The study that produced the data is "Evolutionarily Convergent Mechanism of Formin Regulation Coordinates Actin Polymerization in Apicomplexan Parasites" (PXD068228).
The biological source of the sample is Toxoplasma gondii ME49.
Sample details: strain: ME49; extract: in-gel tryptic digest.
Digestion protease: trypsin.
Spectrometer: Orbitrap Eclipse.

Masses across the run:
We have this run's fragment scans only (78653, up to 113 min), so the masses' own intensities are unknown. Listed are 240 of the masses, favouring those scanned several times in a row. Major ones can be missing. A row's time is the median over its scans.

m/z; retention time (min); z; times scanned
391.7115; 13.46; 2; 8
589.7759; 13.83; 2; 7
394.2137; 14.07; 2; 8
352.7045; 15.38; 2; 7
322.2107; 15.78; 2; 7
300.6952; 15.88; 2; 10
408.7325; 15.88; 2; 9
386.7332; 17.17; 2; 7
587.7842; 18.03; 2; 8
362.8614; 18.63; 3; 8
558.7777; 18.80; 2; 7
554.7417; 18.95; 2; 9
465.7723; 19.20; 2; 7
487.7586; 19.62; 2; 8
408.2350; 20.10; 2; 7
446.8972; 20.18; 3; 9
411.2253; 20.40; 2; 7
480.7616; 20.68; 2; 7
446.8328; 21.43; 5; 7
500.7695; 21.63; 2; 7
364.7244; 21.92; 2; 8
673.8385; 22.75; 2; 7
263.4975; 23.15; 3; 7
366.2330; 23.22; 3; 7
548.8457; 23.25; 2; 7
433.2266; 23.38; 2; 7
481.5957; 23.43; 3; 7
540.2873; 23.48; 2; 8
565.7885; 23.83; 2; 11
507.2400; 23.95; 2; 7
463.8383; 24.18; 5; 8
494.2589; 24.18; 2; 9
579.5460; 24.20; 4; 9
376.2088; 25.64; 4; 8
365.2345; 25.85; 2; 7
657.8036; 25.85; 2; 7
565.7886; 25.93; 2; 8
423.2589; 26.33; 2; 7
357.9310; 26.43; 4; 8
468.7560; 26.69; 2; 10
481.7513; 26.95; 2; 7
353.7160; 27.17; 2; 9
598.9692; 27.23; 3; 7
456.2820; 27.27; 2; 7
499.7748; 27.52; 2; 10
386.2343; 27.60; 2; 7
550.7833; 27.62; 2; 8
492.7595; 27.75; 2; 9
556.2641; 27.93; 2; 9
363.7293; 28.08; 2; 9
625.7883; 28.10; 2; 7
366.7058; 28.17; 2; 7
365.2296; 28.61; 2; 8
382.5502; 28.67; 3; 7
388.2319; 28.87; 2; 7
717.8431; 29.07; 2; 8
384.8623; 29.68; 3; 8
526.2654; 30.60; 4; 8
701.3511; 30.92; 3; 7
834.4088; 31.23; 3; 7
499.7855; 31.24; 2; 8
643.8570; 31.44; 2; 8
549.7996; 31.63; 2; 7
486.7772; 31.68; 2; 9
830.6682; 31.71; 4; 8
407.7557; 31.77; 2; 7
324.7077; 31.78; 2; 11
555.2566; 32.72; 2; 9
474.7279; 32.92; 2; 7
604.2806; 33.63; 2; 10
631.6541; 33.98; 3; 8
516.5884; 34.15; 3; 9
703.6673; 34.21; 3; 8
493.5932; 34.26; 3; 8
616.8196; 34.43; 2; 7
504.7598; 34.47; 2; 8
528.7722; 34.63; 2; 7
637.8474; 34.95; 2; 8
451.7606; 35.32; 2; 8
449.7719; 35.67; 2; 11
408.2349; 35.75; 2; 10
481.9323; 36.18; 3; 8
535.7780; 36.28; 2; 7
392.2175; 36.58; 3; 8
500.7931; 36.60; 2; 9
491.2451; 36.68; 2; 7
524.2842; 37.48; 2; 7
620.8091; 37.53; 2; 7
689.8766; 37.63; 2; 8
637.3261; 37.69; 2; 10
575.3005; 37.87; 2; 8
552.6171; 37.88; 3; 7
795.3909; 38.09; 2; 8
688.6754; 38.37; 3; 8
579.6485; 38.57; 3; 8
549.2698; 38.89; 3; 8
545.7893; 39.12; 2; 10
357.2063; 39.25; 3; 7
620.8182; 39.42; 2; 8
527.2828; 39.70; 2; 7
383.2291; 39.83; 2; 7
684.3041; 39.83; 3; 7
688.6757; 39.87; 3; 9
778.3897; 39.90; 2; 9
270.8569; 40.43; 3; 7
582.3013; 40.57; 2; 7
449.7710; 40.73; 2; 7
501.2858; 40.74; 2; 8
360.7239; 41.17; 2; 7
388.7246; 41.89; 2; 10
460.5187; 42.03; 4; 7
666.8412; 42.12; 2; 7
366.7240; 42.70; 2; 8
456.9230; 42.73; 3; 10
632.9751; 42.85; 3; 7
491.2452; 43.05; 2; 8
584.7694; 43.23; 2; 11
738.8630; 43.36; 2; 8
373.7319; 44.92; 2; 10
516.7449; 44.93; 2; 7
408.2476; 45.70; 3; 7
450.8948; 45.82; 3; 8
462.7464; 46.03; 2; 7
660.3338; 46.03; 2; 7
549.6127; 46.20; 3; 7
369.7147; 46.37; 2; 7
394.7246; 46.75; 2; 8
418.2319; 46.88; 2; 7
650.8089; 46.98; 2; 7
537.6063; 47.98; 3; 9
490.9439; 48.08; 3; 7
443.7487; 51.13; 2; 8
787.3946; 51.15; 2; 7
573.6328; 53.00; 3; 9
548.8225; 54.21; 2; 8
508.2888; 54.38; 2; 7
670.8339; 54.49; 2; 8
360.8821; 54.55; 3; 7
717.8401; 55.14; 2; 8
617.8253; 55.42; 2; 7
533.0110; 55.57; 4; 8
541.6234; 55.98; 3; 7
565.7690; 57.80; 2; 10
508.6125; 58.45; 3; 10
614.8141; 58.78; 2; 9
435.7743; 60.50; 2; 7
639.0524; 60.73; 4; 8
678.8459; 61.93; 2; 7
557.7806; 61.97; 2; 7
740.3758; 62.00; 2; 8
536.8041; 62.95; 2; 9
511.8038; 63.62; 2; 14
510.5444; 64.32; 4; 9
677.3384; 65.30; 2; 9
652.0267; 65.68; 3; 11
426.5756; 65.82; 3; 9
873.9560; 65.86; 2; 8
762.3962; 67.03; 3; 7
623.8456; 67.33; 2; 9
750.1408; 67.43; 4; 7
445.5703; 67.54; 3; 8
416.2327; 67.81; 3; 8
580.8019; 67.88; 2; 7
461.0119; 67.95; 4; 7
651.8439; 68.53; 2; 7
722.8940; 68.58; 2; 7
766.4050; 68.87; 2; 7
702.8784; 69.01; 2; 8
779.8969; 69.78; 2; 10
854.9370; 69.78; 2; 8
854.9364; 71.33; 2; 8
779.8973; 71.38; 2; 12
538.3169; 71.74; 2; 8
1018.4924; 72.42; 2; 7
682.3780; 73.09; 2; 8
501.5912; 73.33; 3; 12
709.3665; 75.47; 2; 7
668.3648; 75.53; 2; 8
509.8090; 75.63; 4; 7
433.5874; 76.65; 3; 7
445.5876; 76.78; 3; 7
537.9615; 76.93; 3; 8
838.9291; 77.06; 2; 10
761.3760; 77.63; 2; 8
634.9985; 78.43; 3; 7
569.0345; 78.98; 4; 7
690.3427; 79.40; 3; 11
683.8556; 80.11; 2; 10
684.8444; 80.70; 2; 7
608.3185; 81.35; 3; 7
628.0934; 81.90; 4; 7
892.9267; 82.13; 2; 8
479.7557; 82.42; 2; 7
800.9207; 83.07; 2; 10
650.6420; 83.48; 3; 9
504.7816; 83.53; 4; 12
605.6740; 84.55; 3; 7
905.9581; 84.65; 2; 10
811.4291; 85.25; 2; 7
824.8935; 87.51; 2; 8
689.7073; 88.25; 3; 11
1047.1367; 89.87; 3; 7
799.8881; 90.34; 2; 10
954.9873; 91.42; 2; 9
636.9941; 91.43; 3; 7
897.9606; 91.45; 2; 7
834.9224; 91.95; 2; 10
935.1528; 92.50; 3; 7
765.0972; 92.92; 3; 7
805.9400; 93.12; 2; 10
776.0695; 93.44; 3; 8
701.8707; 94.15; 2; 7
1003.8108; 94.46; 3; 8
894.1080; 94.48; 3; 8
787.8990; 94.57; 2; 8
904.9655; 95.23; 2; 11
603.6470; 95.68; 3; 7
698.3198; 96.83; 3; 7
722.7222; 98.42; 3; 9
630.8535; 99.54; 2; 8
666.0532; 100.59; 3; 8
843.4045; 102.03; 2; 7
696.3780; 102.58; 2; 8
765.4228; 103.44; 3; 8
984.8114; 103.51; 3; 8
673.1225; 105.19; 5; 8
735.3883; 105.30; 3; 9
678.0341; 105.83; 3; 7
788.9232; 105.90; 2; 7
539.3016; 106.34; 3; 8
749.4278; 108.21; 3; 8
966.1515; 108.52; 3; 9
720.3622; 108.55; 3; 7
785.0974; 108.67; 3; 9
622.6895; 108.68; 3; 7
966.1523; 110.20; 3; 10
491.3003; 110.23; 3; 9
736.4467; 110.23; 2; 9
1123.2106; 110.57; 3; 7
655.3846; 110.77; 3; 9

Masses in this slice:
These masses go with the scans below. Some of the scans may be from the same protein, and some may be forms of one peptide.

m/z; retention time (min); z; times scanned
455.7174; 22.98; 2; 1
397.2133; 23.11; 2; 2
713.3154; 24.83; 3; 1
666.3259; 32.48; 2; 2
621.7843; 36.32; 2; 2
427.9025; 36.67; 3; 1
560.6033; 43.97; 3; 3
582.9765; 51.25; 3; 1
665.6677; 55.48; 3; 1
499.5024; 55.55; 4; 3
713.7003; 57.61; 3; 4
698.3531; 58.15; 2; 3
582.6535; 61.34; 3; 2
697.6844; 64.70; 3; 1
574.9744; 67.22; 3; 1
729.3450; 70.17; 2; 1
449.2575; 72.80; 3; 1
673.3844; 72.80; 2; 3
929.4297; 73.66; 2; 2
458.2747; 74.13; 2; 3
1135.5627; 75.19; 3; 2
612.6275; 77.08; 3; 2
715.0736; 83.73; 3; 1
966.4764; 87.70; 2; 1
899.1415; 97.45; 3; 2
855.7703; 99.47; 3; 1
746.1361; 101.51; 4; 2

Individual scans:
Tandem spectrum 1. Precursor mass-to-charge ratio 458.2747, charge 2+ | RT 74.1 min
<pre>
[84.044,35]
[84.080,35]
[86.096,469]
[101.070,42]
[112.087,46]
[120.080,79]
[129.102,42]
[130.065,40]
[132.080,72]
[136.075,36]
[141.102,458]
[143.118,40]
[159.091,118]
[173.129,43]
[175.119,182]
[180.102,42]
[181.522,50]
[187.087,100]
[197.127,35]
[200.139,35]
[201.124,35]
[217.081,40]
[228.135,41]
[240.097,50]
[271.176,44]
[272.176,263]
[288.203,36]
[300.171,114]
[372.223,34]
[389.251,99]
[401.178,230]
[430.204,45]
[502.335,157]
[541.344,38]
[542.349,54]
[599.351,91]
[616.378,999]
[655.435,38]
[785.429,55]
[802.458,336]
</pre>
Peptide candidates:
* LWNLTLR (0.99)
Annotated peaks: L/I immonium = 86.10 | R-NH3 immonium = 112.09 | W immonium = 159.09 | y1 = 175.12 | NL-CO internal = 200.14 | NL internal = 228.14 | y2-NH3 = 271.18 | a2 = 272.18 | y2 = 288.20 | b2 = 300.17 | y3-NH3 = 372.22 | y3 = 389.25 | y4 = 502.34 | y5-NH3 = 599.35 | y5 = 616.38 | y6-NH3 = 785.43 | y6 = 802.46

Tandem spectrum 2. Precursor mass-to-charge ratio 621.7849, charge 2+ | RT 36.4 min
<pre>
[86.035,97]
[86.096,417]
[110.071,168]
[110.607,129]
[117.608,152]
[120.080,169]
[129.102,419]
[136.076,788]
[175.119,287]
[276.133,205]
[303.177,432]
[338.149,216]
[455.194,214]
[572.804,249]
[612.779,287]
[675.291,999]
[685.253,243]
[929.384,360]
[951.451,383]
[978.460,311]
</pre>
Peptide candidates:
* QYYIPC(cam)DQR (0.99)
Annotated peaks: L/I immonium = 86.10 | Y immonium = 136.08 | y1 = 175.12 | y2 = 303.18 | y5(2+) = 338.15 | b3 = 455.19 | prec-H2O(2+) = 612.78 | y5 = 675.29

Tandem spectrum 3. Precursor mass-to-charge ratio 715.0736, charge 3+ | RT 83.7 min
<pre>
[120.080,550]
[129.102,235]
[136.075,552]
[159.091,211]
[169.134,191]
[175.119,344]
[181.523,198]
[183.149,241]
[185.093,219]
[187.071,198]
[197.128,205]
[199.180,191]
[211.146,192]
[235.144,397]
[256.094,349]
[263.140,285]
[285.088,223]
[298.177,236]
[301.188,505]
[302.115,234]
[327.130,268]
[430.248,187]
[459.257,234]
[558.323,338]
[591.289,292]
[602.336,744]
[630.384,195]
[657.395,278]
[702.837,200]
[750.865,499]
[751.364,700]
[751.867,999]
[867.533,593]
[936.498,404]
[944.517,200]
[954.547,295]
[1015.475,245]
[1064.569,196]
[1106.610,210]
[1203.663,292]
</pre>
Peptide candidates:
* VYTTLTSPVVQSPIVVGTPGK (0.90)
Annotated peaks: y1-H2O = 129.10 | Y immonium = 136.08 | a2 = 235.14 | b2 = 263.14 | SPI internal = 298.18 | y3 = 301.19 | y5 = 459.26 | y6 = 558.32 | y7 = 657.40 | y9 = 867.53 | b9-H2O = 944.52

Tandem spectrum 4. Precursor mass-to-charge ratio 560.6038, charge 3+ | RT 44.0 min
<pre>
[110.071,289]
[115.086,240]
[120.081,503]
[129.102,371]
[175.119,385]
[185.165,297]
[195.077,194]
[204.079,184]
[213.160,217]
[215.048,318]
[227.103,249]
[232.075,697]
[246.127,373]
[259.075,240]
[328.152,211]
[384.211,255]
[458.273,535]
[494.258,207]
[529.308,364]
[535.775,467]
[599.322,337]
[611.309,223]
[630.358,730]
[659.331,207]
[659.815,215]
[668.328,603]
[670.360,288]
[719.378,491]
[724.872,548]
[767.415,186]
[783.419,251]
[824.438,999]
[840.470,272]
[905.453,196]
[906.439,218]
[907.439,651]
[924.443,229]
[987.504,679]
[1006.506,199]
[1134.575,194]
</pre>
Peptide candidates:
* AC(cam)LNSFYGHTAPVSR (0.99)
Annotated peaks: H immonium = 110.07 | F immonium = 120.08 | y1 = 175.12 | a2 = 204.08 | b2 = 232.08 | y7(2+) = 384.21 | y4 = 458.27 | y9(2+) = 494.26 | y5 = 529.31 | y11(2+) = 611.31 | y6 = 630.36 | y12-H2O(2+) = 659.33 | y12-NH3(2+) = 659.82 | y12(2+) = 668.33 | y13(2+) = 724.87 | y7 = 767.42 | y8 = 824.44 | y9 = 987.50 | y10 = 1134.58

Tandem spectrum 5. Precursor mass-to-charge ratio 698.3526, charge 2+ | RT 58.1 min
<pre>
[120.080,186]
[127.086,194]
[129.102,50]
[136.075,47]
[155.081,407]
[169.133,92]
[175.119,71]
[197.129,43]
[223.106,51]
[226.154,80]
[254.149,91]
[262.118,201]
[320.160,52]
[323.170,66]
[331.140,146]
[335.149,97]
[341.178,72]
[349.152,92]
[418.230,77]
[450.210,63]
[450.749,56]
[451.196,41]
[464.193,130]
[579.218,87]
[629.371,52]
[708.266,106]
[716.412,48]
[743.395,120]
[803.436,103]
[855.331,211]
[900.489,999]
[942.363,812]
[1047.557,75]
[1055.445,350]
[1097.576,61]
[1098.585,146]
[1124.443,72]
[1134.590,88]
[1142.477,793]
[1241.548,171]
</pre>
Peptide candidates:
* FNSFPSSAAAAVAR (0.99)
Annotated peaks: F immonium = 120.08 | y1 = 175.12 | b2 = 262.12 | b3-H2O = 331.14 | b3 = 349.15 | y10(2+) = 450.75 | y7 = 629.37 | y9 = 803.44 | y10 = 900.49 | y11 = 1047.56 | y12 = 1134.59
Probably co-isolated: GPVSLSFEDEC(cam)R (2+), giving b2 = 155.08 | b3 = 254.15 | y2 = 335.15 | y3 = 464.19 | y4 = 579.22 | y5 = 708.27 | y6 = 855.33 | y7 = 942.36 | y8 = 1055.45 | y9 = 1142.48 | y10 = 1241.55

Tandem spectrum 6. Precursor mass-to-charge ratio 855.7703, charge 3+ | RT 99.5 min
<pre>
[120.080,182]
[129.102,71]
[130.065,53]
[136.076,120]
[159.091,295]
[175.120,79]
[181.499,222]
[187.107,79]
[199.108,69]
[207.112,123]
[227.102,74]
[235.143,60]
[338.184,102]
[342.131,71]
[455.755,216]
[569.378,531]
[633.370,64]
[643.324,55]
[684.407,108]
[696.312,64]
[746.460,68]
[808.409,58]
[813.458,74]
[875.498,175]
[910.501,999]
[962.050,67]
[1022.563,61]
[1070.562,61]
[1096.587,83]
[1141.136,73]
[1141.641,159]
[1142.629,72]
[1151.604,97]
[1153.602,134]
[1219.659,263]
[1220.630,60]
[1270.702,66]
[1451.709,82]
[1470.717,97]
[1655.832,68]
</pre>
Peptide candidates:
* TVHPVVLEFESSSGWPEDPLAIR (0.99)
Annotated peaks: F immonium = 120.08 | W immonium = 159.09 | y1 = 175.12 | PE-CO internal = 199.11 | PE internal = 227.10 | b3 = 338.18 | PED internal = 342.13 | y8(2+) = 455.76 | y5 = 569.38 | b6 = 633.37 | y6 = 684.41 | b7 = 746.46 | y7 = 813.46 | b8 = 875.50 | y8 = 910.50 | b9 = 1022.56 | y9 = 1096.59 | b10 = 1151.60 | y10 = 1153.60 | b11-H2O = 1220.63 | b14-H2O = 1451.71 | b15 = 1655.83

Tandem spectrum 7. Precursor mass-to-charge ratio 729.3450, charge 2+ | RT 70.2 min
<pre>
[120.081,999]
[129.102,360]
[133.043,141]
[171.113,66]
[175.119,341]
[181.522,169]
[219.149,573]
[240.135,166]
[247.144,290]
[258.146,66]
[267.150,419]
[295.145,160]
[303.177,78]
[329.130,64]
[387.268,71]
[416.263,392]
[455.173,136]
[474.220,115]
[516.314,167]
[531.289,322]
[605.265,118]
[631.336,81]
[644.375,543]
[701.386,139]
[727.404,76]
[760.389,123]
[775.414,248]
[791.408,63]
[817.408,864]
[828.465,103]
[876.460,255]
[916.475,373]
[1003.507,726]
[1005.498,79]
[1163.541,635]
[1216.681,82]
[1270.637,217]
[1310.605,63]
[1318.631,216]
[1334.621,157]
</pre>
Peptide candidates:
* FFC(cam)SVGEDELVR (0.90)
Annotated peaks: F immonium = 120.08 | C(cam) immonium = 133.04 | y1 = 175.12 | a2 = 267.15 | b2 = 295.15 | y3 = 387.27 | b3 = 455.17 | y4 = 516.31 | y5 = 631.34 | y6 = 760.39 | y7 = 817.41 | y8 = 916.48 | y9 = 1003.51 | y10 = 1163.54 | y11 = 1310.61

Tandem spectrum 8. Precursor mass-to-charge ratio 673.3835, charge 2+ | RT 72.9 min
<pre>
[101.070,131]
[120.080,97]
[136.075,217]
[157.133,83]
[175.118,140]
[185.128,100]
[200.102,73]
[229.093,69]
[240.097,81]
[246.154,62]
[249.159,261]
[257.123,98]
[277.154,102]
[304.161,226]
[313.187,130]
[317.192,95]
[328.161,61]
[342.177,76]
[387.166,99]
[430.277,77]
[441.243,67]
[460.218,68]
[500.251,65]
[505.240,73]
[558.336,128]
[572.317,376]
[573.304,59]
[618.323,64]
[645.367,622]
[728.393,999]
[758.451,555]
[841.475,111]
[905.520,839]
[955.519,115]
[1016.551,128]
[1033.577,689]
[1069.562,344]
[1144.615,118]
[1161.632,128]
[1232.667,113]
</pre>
Peptide candidates:
* IAQQFLSQLAAR (0.99)
Annotated peaks: Q immonium = 101.07 | F immonium = 120.08 | a2 = 157.13 | y1 = 175.12 | b2 = 185.13 | AQ internal = 200.10 | y2 = 246.15 | QQ internal = 257.12 | b3 = 313.19 | y3 = 317.19 | AQQ internal = 328.16 | y4 = 430.28 | b4 = 441.24 | y5 = 558.34 | y10-H2O(2+) = 572.32 | y6 = 645.37 | y7 = 758.45 | y8 = 905.52 | y9-NH3 = 1016.55 | y9 = 1033.58 | y10-NH3 = 1144.62 | y10 = 1161.63 | y11 = 1232.67
Probably co-isolated: YLNNLPVLDER (2+), giving b2 = 277.15 | y2 = 304.16 | b4 = 505.24 | b5 = 618.32 | y6 = 728.39 | y7 = 841.48 | y8 = 955.52 | y9 = 1069.56

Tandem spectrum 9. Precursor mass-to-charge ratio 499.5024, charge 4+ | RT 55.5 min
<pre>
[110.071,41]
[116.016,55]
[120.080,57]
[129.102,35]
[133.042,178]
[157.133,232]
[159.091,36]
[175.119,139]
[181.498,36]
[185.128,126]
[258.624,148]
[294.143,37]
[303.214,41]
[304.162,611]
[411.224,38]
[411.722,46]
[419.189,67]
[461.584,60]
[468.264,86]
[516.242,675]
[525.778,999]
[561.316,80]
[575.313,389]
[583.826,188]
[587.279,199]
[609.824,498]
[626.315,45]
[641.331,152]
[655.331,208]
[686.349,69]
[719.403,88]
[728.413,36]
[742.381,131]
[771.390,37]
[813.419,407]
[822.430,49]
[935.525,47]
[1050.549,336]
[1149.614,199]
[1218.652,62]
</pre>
Peptide candidates:
* AGGHFRPVLDVC(cam)VAPDER (0.99)
Annotated peaks: H immonium = 110.07 | F immonium = 120.08 | C(cam) immonium = 133.04 | y1 = 175.12 | y4(2+) = 258.62 | y5(2+) = 294.14 | y2 = 304.16 | b8(2+) = 411.72 | y3 = 419.19 | b9(2+) = 468.26 | y4 = 516.24 | b10(2+) = 525.78 | b11(2+) = 575.31 | y5 = 587.28 | b6 = 626.32 | b12(2+) = 655.33 | y6 = 686.35 | b8 = 822.43 | b9 = 935.53 | b10 = 1050.55 | b11 = 1149.61

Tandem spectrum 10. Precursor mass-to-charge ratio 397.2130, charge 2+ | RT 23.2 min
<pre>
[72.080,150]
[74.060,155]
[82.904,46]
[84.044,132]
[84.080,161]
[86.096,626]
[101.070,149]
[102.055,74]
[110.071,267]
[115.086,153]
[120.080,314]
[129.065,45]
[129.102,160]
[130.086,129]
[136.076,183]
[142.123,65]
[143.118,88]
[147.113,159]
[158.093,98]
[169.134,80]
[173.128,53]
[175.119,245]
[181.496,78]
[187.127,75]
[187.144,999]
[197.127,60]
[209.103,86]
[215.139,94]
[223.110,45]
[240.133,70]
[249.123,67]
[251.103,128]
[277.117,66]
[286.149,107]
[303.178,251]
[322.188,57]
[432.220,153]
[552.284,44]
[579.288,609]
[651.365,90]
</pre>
Peptide candidates:
* TIFEGAR (0.80)
Annotated peaks: a1 = 74.06 | E-H2O immonium = 84.04 | L/I immonium = 86.10 | GA-CO internal = 101.07 | E immonium = 102.06 | F immonium = 120.08 | GA internal = 129.07 | y1-NH3 = 158.09 | y1 = 175.12 | a2 = 187.14 | b2-H2O = 197.13 | b2 = 215.14 | FE-CO internal = 249.12 | FE internal = 277.12 | y3-NH3 = 286.15 | y3 = 303.18 | y4 = 432.22 | y5 = 579.29

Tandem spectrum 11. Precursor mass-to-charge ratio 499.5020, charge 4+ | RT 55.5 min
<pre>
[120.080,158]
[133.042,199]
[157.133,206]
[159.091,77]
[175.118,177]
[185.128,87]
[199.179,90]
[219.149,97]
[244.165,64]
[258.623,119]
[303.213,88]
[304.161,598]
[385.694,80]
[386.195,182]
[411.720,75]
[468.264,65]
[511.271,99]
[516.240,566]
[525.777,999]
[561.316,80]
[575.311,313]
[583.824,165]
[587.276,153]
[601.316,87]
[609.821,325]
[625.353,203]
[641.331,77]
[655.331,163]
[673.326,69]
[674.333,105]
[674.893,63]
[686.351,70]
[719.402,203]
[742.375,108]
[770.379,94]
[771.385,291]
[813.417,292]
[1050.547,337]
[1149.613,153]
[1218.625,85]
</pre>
Same precursor as scan 9 and at about the same time. Recurring here: scan 9's b11(2+), b12(2+), y1, y2, y4, y4(2+), y5 and y6.
Peptide candidates:
* AGGHFRPVLDVC(cam)VAPDER (0.99)
Annotated peaks: F immonium = 120.08 | C(cam) immonium = 133.04 | y1 = 175.12 | y4(2+) = 258.62 | y2 = 304.16 | b8(2+) = 411.72 | b9(2+) = 468.26 | y4 = 516.24 | b10(2+) = 525.78 | b11(2+) = 575.31 | y5 = 587.28 | b12(2+) = 655.33 | y6 = 686.35 | b10 = 1050.55 | b11 = 1149.61

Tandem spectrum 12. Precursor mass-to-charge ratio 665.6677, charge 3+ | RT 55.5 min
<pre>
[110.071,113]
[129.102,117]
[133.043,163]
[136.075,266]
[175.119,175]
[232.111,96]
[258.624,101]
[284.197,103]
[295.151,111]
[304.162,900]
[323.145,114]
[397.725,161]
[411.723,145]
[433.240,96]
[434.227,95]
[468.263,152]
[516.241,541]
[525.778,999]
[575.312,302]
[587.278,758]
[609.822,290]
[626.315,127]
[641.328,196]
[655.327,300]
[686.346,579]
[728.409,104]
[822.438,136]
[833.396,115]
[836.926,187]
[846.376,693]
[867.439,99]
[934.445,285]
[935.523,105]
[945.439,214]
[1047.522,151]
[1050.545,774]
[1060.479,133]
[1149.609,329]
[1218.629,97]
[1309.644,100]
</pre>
The same neutral mass as scan 9, in a different charge state and at about the same time. Shared peaks include that scan's b11(2+), b12(2+), y1, y2, y4, y4(2+), y5 and y6.
Peptide candidates:
* AGGHFRPVLDVC(cam)VAPDER (0.99)
Annotated peaks: H immonium = 110.07 | C(cam) immonium = 133.04 | y1 = 175.12 | y4(2+) = 258.62 | a4 = 295.15 | y2 = 304.16 | b4 = 323.15 | b8(2+) = 411.72 | b9(2+) = 468.26 | y4 = 516.24 | b10(2+) = 525.78 | b11(2+) = 575.31 | y5 = 587.28 | b6 = 626.32 | b12(2+) = 655.33 | y6 = 686.35 | b8 = 822.44 | y14(2+) = 836.93 | y7 = 846.38 | b9 = 935.52 | y8 = 945.44 | b10 = 1050.55 | y9 = 1060.48 | b11 = 1149.61 | b12 = 1309.64

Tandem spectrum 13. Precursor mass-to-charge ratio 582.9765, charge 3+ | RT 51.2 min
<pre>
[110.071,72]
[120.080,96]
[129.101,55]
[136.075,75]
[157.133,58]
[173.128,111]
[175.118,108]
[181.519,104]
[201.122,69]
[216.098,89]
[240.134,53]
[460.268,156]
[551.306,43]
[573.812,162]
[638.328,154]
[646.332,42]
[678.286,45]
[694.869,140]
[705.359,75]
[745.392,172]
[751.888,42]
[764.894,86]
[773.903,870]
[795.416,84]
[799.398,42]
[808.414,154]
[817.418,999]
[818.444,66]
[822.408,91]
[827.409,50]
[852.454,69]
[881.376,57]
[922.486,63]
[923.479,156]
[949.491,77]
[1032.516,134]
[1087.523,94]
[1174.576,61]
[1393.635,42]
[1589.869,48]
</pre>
Peptide candidates:
* LSGTLSRPSTTADVWR (0.99)
Annotated peaks: a2 = 173.13 | y1 = 175.12 | b2 = 201.12 | b3-H2O = 240.13 | y3 = 460.27 | y11(2+) = 638.33 | y5 = 646.33 | y12(2+) = 694.87 | y13(2+) = 745.39 | y14-H2O(2+) = 764.89 | y14(2+) = 773.90 | y15-H2O(2+) = 808.41 | y15(2+) = 817.42 | y9 = 1032.52

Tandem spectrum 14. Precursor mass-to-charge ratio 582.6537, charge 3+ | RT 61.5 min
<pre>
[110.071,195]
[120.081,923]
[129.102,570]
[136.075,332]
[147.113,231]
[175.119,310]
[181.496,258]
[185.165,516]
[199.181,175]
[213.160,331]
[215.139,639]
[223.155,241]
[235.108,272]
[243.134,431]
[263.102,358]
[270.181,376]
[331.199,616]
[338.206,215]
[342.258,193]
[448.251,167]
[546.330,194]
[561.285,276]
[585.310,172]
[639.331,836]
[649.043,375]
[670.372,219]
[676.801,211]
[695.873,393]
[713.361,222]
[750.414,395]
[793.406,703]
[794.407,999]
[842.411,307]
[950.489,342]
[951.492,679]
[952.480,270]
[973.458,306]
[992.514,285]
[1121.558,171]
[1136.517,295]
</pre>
Peptide candidates:
* ELLLGVENQGFSKPSK (0.99)
Annotated peaks: F immonium = 120.08 | y1-H2O = 129.10 | y1 = 147.11 | a2 = 215.14 | b2 = 243.13 | LGV internal = 270.18 | y3 = 331.20 | b3-H2O = 338.21 | y5 = 546.33 | y10(2+) = 561.29 | y12(2+) = 639.33 | y13(2+) = 695.87 | y7 = 750.41 | y9 = 992.51 | y10 = 1121.56
Probably co-isolated: FDMSEYMEQHSVSR (3+), giving y1 = 175.12 | b2 = 263.10 | y4 = 448.25 | y5 = 585.31 | y7 = 842.41 | y8 = 973.46 | y9 = 1136.52

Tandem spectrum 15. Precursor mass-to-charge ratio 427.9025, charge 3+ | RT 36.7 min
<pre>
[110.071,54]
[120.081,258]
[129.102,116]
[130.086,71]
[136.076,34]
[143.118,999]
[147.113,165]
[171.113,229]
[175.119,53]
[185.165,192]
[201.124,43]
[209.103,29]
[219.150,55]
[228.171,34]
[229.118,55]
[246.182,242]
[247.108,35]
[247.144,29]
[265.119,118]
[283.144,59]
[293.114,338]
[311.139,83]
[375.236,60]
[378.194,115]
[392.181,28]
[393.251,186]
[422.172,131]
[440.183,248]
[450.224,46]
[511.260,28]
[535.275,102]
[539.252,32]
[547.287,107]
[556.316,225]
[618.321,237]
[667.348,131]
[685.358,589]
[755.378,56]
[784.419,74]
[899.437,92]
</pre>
Peptide candidates:
* LVGLGSHAGDSLR (0.99)
Annotated peaks: H immonium = 110.07 | y1 = 175.12 | a2 = 185.17 | y3 = 375.24 | y7(2+) = 378.19 | y9(2+) = 450.22 | y11(2+) = 535.28 | y5 = 547.29 | y6 = 618.32 | y7 = 755.38 | y9 = 899.44

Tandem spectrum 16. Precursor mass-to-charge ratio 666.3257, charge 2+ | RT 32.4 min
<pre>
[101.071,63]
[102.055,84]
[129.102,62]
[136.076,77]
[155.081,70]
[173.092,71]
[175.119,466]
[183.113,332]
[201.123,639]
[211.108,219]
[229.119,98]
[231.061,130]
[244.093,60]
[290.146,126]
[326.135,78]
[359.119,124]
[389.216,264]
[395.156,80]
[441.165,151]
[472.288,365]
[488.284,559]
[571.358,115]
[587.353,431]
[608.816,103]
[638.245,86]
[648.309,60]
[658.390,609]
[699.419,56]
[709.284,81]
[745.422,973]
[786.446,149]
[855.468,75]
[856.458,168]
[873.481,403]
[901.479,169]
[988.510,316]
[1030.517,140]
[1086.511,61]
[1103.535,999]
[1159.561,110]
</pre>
Peptide candidates:
* EVDDQSAVVVDR (0.99)
Annotated peaks: Q immonium = 101.07 | a1 = 102.06 | y1 = 175.12 | a2 = 201.12 | b2-H2O = 211.11 | b2 = 229.12 | DD internal = 231.06 | DQ internal = 244.09 | y2 = 290.15 | b3-H2O = 326.14 | DDQ internal = 359.12 | y3 = 389.22 | b4-H2O = 441.17 | y4 = 488.28 | y5 = 587.35 | y6 = 658.39 | y7 = 745.42 | y8-H2O = 855.47 | y8-NH3 = 856.46 | y8 = 873.48 | y9 = 988.51 | y10-NH3 = 1086.51 | y10 = 1103.54

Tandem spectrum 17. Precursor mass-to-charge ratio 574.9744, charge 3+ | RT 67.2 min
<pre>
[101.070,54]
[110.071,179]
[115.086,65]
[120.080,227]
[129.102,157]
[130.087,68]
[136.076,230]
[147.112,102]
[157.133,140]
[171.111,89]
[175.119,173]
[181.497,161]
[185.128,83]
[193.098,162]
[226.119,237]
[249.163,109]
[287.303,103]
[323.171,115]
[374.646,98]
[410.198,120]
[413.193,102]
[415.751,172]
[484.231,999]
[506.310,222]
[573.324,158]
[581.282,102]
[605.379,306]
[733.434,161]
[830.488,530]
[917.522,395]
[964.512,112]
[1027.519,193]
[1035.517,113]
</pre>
Peptide candidates:
* HGFAAPPQSPQVAFLR (0.99)
Annotated peaks: Q immonium = 101.07 | H immonium = 110.07 | F immonium = 120.08 | VA internal = 171.11 | y1 = 175.12 | PQ internal = 226.12 | PPQ internal = 323.17 | b4 = 413.19 | y7(2+) = 415.75 | b5 = 484.23 | y4 = 506.31 | b6 = 581.28 | y5 = 605.38 | y6 = 733.43 | y7 = 830.49 | y8 = 917.52

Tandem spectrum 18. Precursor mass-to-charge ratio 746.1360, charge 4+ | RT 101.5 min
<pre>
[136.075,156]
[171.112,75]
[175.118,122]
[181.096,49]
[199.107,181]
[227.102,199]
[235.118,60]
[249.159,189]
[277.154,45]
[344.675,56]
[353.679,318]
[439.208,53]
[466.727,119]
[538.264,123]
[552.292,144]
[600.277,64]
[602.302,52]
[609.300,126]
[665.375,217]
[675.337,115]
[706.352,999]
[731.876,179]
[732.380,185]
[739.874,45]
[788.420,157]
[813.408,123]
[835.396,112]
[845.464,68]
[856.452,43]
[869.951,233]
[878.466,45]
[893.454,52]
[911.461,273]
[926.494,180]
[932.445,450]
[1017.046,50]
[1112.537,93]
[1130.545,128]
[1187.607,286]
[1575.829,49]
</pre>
Peptide candidates:
* LYPTIHTVFDPHGFLIPTPEPATFDR (0.90)
Annotated peaks: Y immonium = 136.08 | PT-CO internal = 171.11 | y1 = 175.12 | PT-H2O internal = 181.10 | PT internal = 199.11 | PE internal = 227.10 | PH internal = 235.12 | a2 = 249.16 | b2 = 277.15 | y6-H2O(2+) = 344.68 | y6(2+) = 353.68 | PHGF internal = 439.21 | y8(2+) = 466.73 | y4 = 538.26 | PHGFL internal = 552.29 | y5 = 609.30 | PHGFLI internal = 665.38 | y6 = 706.35 | b13(2+) = 739.87 | b14(2+) = 813.41 | y7 = 835.40 | b15(2+) = 869.95 | b16(2+) = 926.49 | y8 = 932.45 | y10-H2O = 1112.54 | y10 = 1130.55 | b10 = 1187.61

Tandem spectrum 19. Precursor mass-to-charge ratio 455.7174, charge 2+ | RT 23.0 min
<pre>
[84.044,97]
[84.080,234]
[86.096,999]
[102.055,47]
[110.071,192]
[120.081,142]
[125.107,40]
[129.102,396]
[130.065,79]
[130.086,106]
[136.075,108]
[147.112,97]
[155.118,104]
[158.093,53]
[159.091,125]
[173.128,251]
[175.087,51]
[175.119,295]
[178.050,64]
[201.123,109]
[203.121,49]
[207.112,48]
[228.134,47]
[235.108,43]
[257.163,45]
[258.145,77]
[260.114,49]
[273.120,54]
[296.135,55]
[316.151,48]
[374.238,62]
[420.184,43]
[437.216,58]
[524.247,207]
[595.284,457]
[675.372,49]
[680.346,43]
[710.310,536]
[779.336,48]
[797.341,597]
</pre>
Peptide candidates:
* LSDASFDR (0.99)
Annotated peaks: L/I immonium = 86.10 | F immonium = 120.08 | y1-NH3 = 158.09 | a2 = 173.13 | y1 = 175.12 | b2 = 201.12 | SF-CO internal = 207.11 | SF internal = 235.11 | y2-NH3 = 273.12 | b3 = 316.15 | y3-NH3 = 420.18 | y3 = 437.22 | y4 = 524.25 | y5 = 595.28 | y6 = 710.31 | y7-H2O = 779.34 | y7 = 797.34

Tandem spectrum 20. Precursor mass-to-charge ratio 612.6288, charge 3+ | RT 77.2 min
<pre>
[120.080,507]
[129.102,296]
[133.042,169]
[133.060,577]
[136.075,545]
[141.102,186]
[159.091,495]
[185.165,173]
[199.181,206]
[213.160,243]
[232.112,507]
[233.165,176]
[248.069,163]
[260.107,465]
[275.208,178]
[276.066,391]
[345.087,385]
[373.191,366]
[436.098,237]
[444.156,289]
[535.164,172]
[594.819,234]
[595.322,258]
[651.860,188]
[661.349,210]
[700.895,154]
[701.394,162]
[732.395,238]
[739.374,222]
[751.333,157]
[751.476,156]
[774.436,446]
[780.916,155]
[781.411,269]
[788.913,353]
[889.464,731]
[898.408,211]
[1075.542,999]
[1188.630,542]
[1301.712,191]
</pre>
Peptide candidates:
* DC(cam)C(cam)VILWDLQEEKK (0.99)
Annotated peaks: y1-H2O = 129.10 | C(cam) immonium = 133.04 | W immonium = 159.09 | VI-CO internal = 185.17 | VI internal = 213.16 | C(cam)V-CO internal = 232.11 | a2 = 248.07 | C(cam)V internal = 260.11 | y2 = 275.21 | b2 = 276.07 | C(cam)VI internal = 373.19 | b3 = 436.10 | b4 = 535.16 | y9(2+) = 594.82 | y9(2+) 13C = 595.32 | y5 = 661.35 | y11(2+) = 700.90 | y11(2+) 13C = 701.39 | y6 = 774.44 | y12(2+) = 780.92 | y7 = 889.46 | y8 = 1075.54 | y9 = 1188.63 | y10 = 1301.71

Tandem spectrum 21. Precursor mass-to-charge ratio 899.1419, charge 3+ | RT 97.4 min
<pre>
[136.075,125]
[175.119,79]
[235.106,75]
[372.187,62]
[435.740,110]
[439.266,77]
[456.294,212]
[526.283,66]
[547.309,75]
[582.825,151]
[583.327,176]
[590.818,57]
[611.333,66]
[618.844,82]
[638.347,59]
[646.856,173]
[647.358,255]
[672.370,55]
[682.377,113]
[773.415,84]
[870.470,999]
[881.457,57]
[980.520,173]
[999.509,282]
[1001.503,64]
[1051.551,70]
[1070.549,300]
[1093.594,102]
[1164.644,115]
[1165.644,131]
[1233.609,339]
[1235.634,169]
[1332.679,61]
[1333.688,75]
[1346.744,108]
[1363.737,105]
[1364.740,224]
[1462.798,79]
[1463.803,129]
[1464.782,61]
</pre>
Peptide candidates:
* LSIFHPADVLAAGAVYAEPTSEPLAR (0.99)
Annotated peaks: Y immonium = 136.08 | y1 = 175.12 | YA internal = 235.11 | y8(2+) = 435.74 | y4-NH3 = 439.27 | y4 = 456.29 | b10(2+) = 547.31 | b11(2+) = 582.83 | b11(2+) 13C = 583.33 | b13(2+) = 646.86 | b13(2+) 13C = 647.36 | y6 = 672.37 | b14(2+) = 682.38 | y7 = 773.42 | y8 = 870.47 | b8 = 881.46 | b9 = 980.52 | y9 = 999.51 | y10 = 1070.55 | b10 = 1093.59 | b11 = 1164.64 | b11 13C = 1165.64 | y11 = 1233.61 | y12 = 1332.68 | y12 13C = 1333.69 | b14 = 1363.74 | b15 = 1462.80 | b15 13C = 1463.80

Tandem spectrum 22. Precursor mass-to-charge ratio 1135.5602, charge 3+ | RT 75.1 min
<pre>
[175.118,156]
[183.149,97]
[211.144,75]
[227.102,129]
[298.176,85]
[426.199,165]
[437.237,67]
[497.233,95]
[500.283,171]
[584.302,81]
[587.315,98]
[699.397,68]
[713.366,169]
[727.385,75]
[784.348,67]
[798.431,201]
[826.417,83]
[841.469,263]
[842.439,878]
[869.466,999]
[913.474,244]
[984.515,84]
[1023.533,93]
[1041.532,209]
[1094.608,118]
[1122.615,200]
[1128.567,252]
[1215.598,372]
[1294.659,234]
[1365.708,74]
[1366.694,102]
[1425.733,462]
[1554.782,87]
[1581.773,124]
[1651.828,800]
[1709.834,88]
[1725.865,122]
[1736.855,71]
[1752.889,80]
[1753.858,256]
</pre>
Peptide candidates:
* RPLTC(cam)VAAPGVGDASEATPEPLSSGAAPSASPLDR (0.99)
Annotated peaks: y1 = 175.12 | PL-CO internal = 183.15 | PL internal = 211.14 | PE internal = 227.10 | PLS internal = 298.18 | PGVGD internal = 426.20 | PEPL internal = 437.24 | PGVGDA internal = 497.23 | y4 = 500.28 | y5 = 587.32 | a6 = 699.40 | y15(2+) = 713.37 | b6 = 727.39 | b7 = 798.43 | y17(2+) = 826.42 | a8 = 841.47 | y8 = 842.44 | b8 = 869.47 | y9 = 913.47 | y10 = 984.52 | b10 = 1023.53 | y11 = 1041.53 | a11 = 1094.61 | b11 = 1122.62 | y12 = 1128.57 | y13 = 1215.60 | b13 = 1294.66 | b14 = 1365.71 | y15 = 1425.73 | y16 = 1554.78 | b16 = 1581.77 | y17 = 1651.83 | a18 = 1725.87 | y18 = 1752.89 | b18 = 1753.86

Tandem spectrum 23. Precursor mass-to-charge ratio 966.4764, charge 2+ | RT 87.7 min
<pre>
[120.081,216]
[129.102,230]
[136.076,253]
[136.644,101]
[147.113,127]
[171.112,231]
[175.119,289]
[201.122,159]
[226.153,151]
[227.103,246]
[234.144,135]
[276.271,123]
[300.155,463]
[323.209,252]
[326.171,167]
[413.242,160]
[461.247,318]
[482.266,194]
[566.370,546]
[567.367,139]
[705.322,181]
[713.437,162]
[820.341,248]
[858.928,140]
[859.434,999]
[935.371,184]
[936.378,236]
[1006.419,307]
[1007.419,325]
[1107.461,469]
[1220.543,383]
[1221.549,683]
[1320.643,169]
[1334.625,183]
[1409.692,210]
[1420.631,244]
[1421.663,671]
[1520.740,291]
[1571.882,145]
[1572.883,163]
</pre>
Peptide candidates:
* VAEIVSLLTADDEDGSAAR (0.90)
Annotated peaks: b2 = 171.11 | y1 = 175.12 | b3 = 300.16 | b4 = 413.24 | y5 = 461.25 | y7 = 705.32 | y8 = 820.34 | y9 = 935.37 | y10 = 1006.42 | y10 13C = 1007.42 | y11 = 1107.46 | y12 = 1220.54 | y14 = 1420.63

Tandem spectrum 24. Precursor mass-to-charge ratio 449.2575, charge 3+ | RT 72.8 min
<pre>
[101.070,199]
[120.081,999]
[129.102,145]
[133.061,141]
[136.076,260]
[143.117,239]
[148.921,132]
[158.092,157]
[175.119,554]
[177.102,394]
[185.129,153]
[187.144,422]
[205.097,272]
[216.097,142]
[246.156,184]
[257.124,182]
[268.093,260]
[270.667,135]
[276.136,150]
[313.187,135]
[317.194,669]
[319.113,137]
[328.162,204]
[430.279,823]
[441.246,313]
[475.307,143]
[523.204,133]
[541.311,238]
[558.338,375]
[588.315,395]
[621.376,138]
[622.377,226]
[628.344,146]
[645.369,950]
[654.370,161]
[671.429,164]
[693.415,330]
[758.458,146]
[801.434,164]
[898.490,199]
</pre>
The same neutral mass as scan 8, in a different charge state and at about the same time. Recurring here: that scan's b4, y1, y2, y3, y4, y5, y6 and y7.
Peptide candidates:
* IAQQFLSQLAAR (0.99)
Annotated peaks: Q immonium = 101.07 | F immonium = 120.08 | y1-NH3 = 158.09 | y1 = 175.12 | b2 = 185.13 | SQ internal = 216.10 | y2 = 246.16 | QQ internal = 257.12 | QF internal = 276.14 | b3 = 313.19 | y3 = 317.19 | AQQ internal = 328.16 | y4 = 430.28 | b4 = 441.25 | y5-NH3 = 541.31 | y5 = 558.34 | b5 = 588.32 | y6-NH3 = 628.34 | y6 = 645.37 | y7 = 758.46

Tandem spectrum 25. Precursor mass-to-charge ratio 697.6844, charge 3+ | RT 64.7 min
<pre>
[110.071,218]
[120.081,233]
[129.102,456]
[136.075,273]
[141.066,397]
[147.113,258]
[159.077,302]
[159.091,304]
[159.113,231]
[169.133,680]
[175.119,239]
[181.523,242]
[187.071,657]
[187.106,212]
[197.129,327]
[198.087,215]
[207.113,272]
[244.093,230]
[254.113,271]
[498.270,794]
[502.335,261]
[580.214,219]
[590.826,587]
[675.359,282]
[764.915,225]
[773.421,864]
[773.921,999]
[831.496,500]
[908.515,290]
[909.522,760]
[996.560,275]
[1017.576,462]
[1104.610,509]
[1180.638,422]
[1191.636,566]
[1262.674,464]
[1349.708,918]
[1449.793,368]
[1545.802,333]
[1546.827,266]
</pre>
Peptide candidates:
* ADGSSGAPVSASSWTDLNLKK (0.99)
Annotated peaks: y1-H2O = 129.10 | y1 = 147.11 | a2 = 159.08 | W immonium = 159.09 | VS-CO internal = 159.11 | PV-CO internal = 169.13 | b2 = 187.07 | VS internal = 187.11 | PV internal = 197.13 | b3 = 244.09 | y4 = 502.34 | y12(2+) = 675.36 | y14(2+) = 773.42 | y14(2+) 13C = 773.92 | y7 = 831.50 | y8 = 1017.58 | y9 = 1104.61 | y10 = 1191.64 | y11 = 1262.67 | y12 = 1349.71

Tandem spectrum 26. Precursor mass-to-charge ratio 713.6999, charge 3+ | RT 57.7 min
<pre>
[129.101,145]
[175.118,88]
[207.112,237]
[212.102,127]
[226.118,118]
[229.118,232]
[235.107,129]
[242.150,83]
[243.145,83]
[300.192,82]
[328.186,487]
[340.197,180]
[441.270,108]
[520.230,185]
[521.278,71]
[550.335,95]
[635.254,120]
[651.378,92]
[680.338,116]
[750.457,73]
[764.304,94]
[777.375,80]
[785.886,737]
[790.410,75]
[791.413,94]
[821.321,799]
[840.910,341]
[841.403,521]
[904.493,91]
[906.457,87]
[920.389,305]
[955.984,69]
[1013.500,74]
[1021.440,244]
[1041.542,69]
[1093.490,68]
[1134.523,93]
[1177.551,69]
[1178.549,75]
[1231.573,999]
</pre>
Peptide candidates:
* LDVIQPNKPLTVGEDNC(cam)AR (0.99)
Annotated peaks: y1 = 175.12 | PN internal = 212.10 | QP internal = 226.12 | b2 = 229.12 | IQ internal = 242.15 | NK internal = 243.15 | a3 = 300.19 | b3 = 328.19 | PNK internal = 340.20 | b4 = 441.27 | y4 = 520.23 | PNKPL internal = 550.34 | y5 = 635.25 | b12-NH3(2+) = 651.38 | y12(2+) = 680.34 | y6 = 764.30 | y14-NH3(2+) = 777.38 | y14(2+) = 785.89 | y7 = 821.32 | y15-H2O(2+) = 840.91 | y15-NH3(2+) = 841.40 | y16(2+) = 906.46 | y8 = 920.39 | y17(2+) = 955.98 | y18(2+) = 1013.50 | y9 = 1021.44 | y10 = 1134.52 | y11 = 1231.57

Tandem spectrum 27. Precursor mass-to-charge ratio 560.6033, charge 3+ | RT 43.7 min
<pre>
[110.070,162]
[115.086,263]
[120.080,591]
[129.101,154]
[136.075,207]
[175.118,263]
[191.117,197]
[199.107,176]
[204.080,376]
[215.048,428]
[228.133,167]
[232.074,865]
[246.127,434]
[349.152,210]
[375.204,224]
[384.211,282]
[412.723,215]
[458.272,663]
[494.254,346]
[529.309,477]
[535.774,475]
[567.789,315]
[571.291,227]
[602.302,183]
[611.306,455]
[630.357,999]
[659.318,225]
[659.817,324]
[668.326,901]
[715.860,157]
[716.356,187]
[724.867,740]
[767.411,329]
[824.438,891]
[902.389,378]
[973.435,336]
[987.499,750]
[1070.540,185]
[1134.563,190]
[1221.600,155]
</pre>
Same precursor as scan 4 and at about the same time. The peaks in common include that scan's y7(2+), y8, y9, y9(2+), y10, y11(2+), y12(2+) and y13(2+).
Peptide candidates:
* AC(cam)LNSFYGHTAPVSR (0.99)
Annotated peaks: H immonium = 110.07 | F immonium = 120.08 | Y immonium = 136.08 | y1 = 175.12 | a2 = 204.08 | LN internal = 228.13 | b2 = 232.07 | NSF internal = 349.15 | y7-H2O(2+) = 375.20 | y7(2+) = 384.21 | y8(2+) = 412.72 | y4 = 458.27 | y9(2+) = 494.25 | y5 = 529.31 | y10(2+) = 567.79 | y11-H2O(2+) = 602.30 | y11(2+) = 611.31 | y6 = 630.36 | y12-H2O(2+) = 659.32 | y12-NH3(2+) = 659.82 | y12(2+) = 668.33 | y13-H2O(2+) = 715.86 | y13-NH3(2+) = 716.36 | y13(2+) = 724.87 | y7 = 767.41 | y8 = 824.44 | y9 = 987.50 | y10 = 1134.56 | y11 = 1221.60

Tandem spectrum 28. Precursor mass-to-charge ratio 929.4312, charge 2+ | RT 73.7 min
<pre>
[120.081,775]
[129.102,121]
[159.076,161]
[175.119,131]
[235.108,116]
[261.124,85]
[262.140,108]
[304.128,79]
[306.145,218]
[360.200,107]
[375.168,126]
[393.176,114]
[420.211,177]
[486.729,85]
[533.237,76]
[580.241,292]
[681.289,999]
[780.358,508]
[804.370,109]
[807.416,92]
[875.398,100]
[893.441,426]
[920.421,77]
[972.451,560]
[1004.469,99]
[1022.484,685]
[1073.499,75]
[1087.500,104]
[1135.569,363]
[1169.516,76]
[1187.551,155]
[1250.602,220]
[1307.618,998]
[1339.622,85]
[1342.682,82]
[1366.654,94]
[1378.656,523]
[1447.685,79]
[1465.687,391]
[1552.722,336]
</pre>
Peptide candidates:
* SAFSSAGDIELVTC(cam)SADK (0.99)
Annotated peaks: F immonium = 120.08 | y1-H2O = 129.10 | b2 = 159.08 | FS internal = 235.11 | y2 = 262.14 | b3 = 306.15 | b4-H2O = 375.17 | b4 = 393.18 | y4 = 420.21 | b6-H2O = 533.24 | y5 = 580.24 | y6 = 681.29 | y7 = 780.36 | y8 = 893.44 | prec-H2O(2+) = 920.42 | y9-H2O = 1004.47 | y9 = 1022.48 | y10 = 1135.57 | y11 = 1250.60 | y12 = 1307.62 | y13 = 1378.66 | y14-H2O = 1447.69 | y14 = 1465.69 | y15 = 1552.72

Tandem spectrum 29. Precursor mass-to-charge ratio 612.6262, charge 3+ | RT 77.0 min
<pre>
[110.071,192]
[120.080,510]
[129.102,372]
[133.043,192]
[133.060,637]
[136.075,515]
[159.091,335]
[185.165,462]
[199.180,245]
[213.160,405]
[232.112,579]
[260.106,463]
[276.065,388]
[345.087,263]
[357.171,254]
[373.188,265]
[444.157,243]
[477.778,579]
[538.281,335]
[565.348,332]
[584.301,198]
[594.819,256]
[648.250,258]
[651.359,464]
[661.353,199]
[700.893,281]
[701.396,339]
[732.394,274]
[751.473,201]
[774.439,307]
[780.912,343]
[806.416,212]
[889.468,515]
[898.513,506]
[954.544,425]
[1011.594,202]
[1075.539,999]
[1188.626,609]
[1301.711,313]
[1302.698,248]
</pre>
The same precursor as scan 20 and at about the same time. Shared peaks include that scan's y6, y7, y8, y9, y9(2+), y10, y11(2+) and y12(2+).
Peptide candidates:
* DC(cam)C(cam)VILWDLQEEKK (0.99)
Annotated peaks: y1-H2O = 129.10 | C(cam) immonium = 133.04 | W immonium = 159.09 | b2 = 276.07 | y8(2+) = 538.28 | y9(2+) = 594.82 | b5 = 648.25 | y10(2+) = 651.36 | y5 = 661.35 | y11(2+) = 700.89 | y11(2+) 13C = 701.40 | y6 = 774.44 | y12(2+) = 780.91 | y7 = 889.47 | y8 = 1075.54 | y9 = 1188.63 | y10 = 1301.71

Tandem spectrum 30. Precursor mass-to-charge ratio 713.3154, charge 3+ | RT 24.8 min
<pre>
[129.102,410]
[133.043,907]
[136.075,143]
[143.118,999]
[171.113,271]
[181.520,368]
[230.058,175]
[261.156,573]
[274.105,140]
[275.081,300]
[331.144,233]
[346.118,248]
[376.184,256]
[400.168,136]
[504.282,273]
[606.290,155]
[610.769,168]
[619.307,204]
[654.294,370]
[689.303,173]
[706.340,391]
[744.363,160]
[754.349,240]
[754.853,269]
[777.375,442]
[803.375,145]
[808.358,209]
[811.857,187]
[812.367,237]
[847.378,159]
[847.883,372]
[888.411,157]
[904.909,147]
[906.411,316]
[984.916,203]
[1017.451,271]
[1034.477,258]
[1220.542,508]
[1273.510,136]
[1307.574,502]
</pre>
Peptide candidates:
* GLC(cam)NADSLSGEQEASDKDNK (0.99)
Annotated peaks: y1-H2O = 129.10 | C(cam) immonium = 133.04 | a2 = 143.12 | b2 = 171.11 | y2 = 261.16 | ADS internal = 274.11 | C(cam)N internal = 275.08 | b3 = 331.14 | C(cam)NA internal = 346.12 | y3 = 376.18 | y4 = 504.28 | y11(2+) = 610.77 | y5 = 619.31 | y12(2+) = 654.29 | y6-NH3 = 689.30 | y6 = 706.34 | y14(2+) = 754.35 | y14(2+) 13C = 754.85 | y7 = 777.38 | y15(2+) = 811.86 | y16(2+) = 847.38 | y8-H2O = 888.41 | y8 = 906.41 | y9-NH3 = 1017.45 | y9 = 1034.48 | y11 = 1220.54 | y12 = 1307.57

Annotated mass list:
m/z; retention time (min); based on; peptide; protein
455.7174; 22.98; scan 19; LSDASFDR; Nrap protein (S8GKT4)
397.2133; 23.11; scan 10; TIFEGAR (uncertain); WD domain, G-beta repeat-containing protein (S8F3F2), if the peptide is right
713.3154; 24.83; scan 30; GLC(cam)NADSLSGEQEASDKDNK; Nrap protein (S8GKT4)
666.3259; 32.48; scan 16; EVDDQSAVVVDR; RNA helicase (A0A125YVU3)
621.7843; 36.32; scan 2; QYYIPC(cam)DQR; RNA helicase (A0A125YVU3)
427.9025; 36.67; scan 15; LVGLGSHAGDSLR; Nrap protein (S8GKT4)
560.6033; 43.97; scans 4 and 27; AC(cam)LNSFYGHTAPVSR; WD domain, G-beta repeat-containing protein (S8F3F2)
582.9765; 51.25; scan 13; LSGTLSRPSTTADVWR; Nrap protein (S8GKT4)
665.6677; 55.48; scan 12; AGGHFRPVLDVC(cam)VAPDER; WD domain, G-beta repeat-containing protein (S8F3F2)
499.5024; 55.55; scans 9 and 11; AGGHFRPVLDVC(cam)VAPDER; WD domain, G-beta repeat-containing protein (S8F3F2)
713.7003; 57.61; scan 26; LDVIQPNKPLTVGEDNC(cam)AR; WD domain, G-beta repeat-containing protein (S8F3F2)
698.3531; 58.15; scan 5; FNSFPSSAAAAVAR; WD domain, G-beta repeat-containing protein (S8F3F2)
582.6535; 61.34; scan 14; ELLLGVENQGFSKPSK; RNA helicase (A0A125YVU3)
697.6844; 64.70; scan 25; ADGSSGAPVSASSWTDLNLKK; RNA helicase (A0A125YVU3)
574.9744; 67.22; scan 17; HGFAAPPQSPQVAFLR; Nrap protein (S8GKT4)
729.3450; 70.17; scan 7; FFC(cam)SVGEDELVR; WD domain, G-beta repeat-containing protein (S8F3F2)
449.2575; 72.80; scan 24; IAQQFLSQLAAR; WD domain, G-beta repeat-containing protein (S8F3F2)
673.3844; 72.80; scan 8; IAQQFLSQLAAR; WD domain, G-beta repeat-containing protein (S8F3F2)
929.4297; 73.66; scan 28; SAFSSAGDIELVTC(cam)SADK; WD domain, G-beta repeat-containing protein (S8F3F2)
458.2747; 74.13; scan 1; LWNLTLR; WD domain, G-beta repeat-containing protein (S8F3F2)
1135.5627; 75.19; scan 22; RPLTC(cam)VAAPGVGDASEATPEPLSSGAAPSASPLDR; WD domain, G-beta repeat-containing protein (S8F3F2)
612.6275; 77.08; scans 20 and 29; DC(cam)C(cam)VILWDLQEEKK; WD domain, G-beta repeat-containing protein (S8F3F2)
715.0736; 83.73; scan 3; VYTTLTSPVVQSPIVVGTPGK; RNA helicase (A0A125YVU3)
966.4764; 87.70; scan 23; VAEIVSLLTADDEDGSAAR; Nrap protein (S8GKT4)
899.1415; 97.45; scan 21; LSIFHPADVLAAGAVYAEPTSEPLAR; Nrap protein (S8GKT4)
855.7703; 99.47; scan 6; TVHPVVLEFESSSGWPEDPLAIR; Nrap protein (S8GKT4)
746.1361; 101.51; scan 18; LYPTIHTVFDPHGFLIPTPEPATFDR; Nrap protein (S8GKT4)

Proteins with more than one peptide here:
- Scans 1, 4, 5, 7, 8, 9, 11, 12, 20, 22, 24, 26, 27, 28 and 29: 10 peptides of WD domain, G-beta repeat-containing protein (TGME49_201710, S8F3F2). These scans cover residues 99-110, 173-207, 215-228, 240-269, 296-309, 313-330 and 334-374 of its 555 residues. Scan 10 may belong here too.
- Scans 2, 3, 14, 16 and 25: 5 peptides of RNA helicase (TGME49_220860, A0A125YVU3). These scans cover residues 101-149, 250-270 and 359-367 of its 602 residues.
- Scans 6, 13, 15, 17, 18, 19, 21, 23 and 30: 9 peptides of Nrap protein (TGME49_207720, S8GKT4). These scans cover residues 1088-1110, 1150-1175, 1184-1196, 1204-1242, 1335-1350, 1382-1389, 1392-1417 and 1429-1444 of its 1628 residues.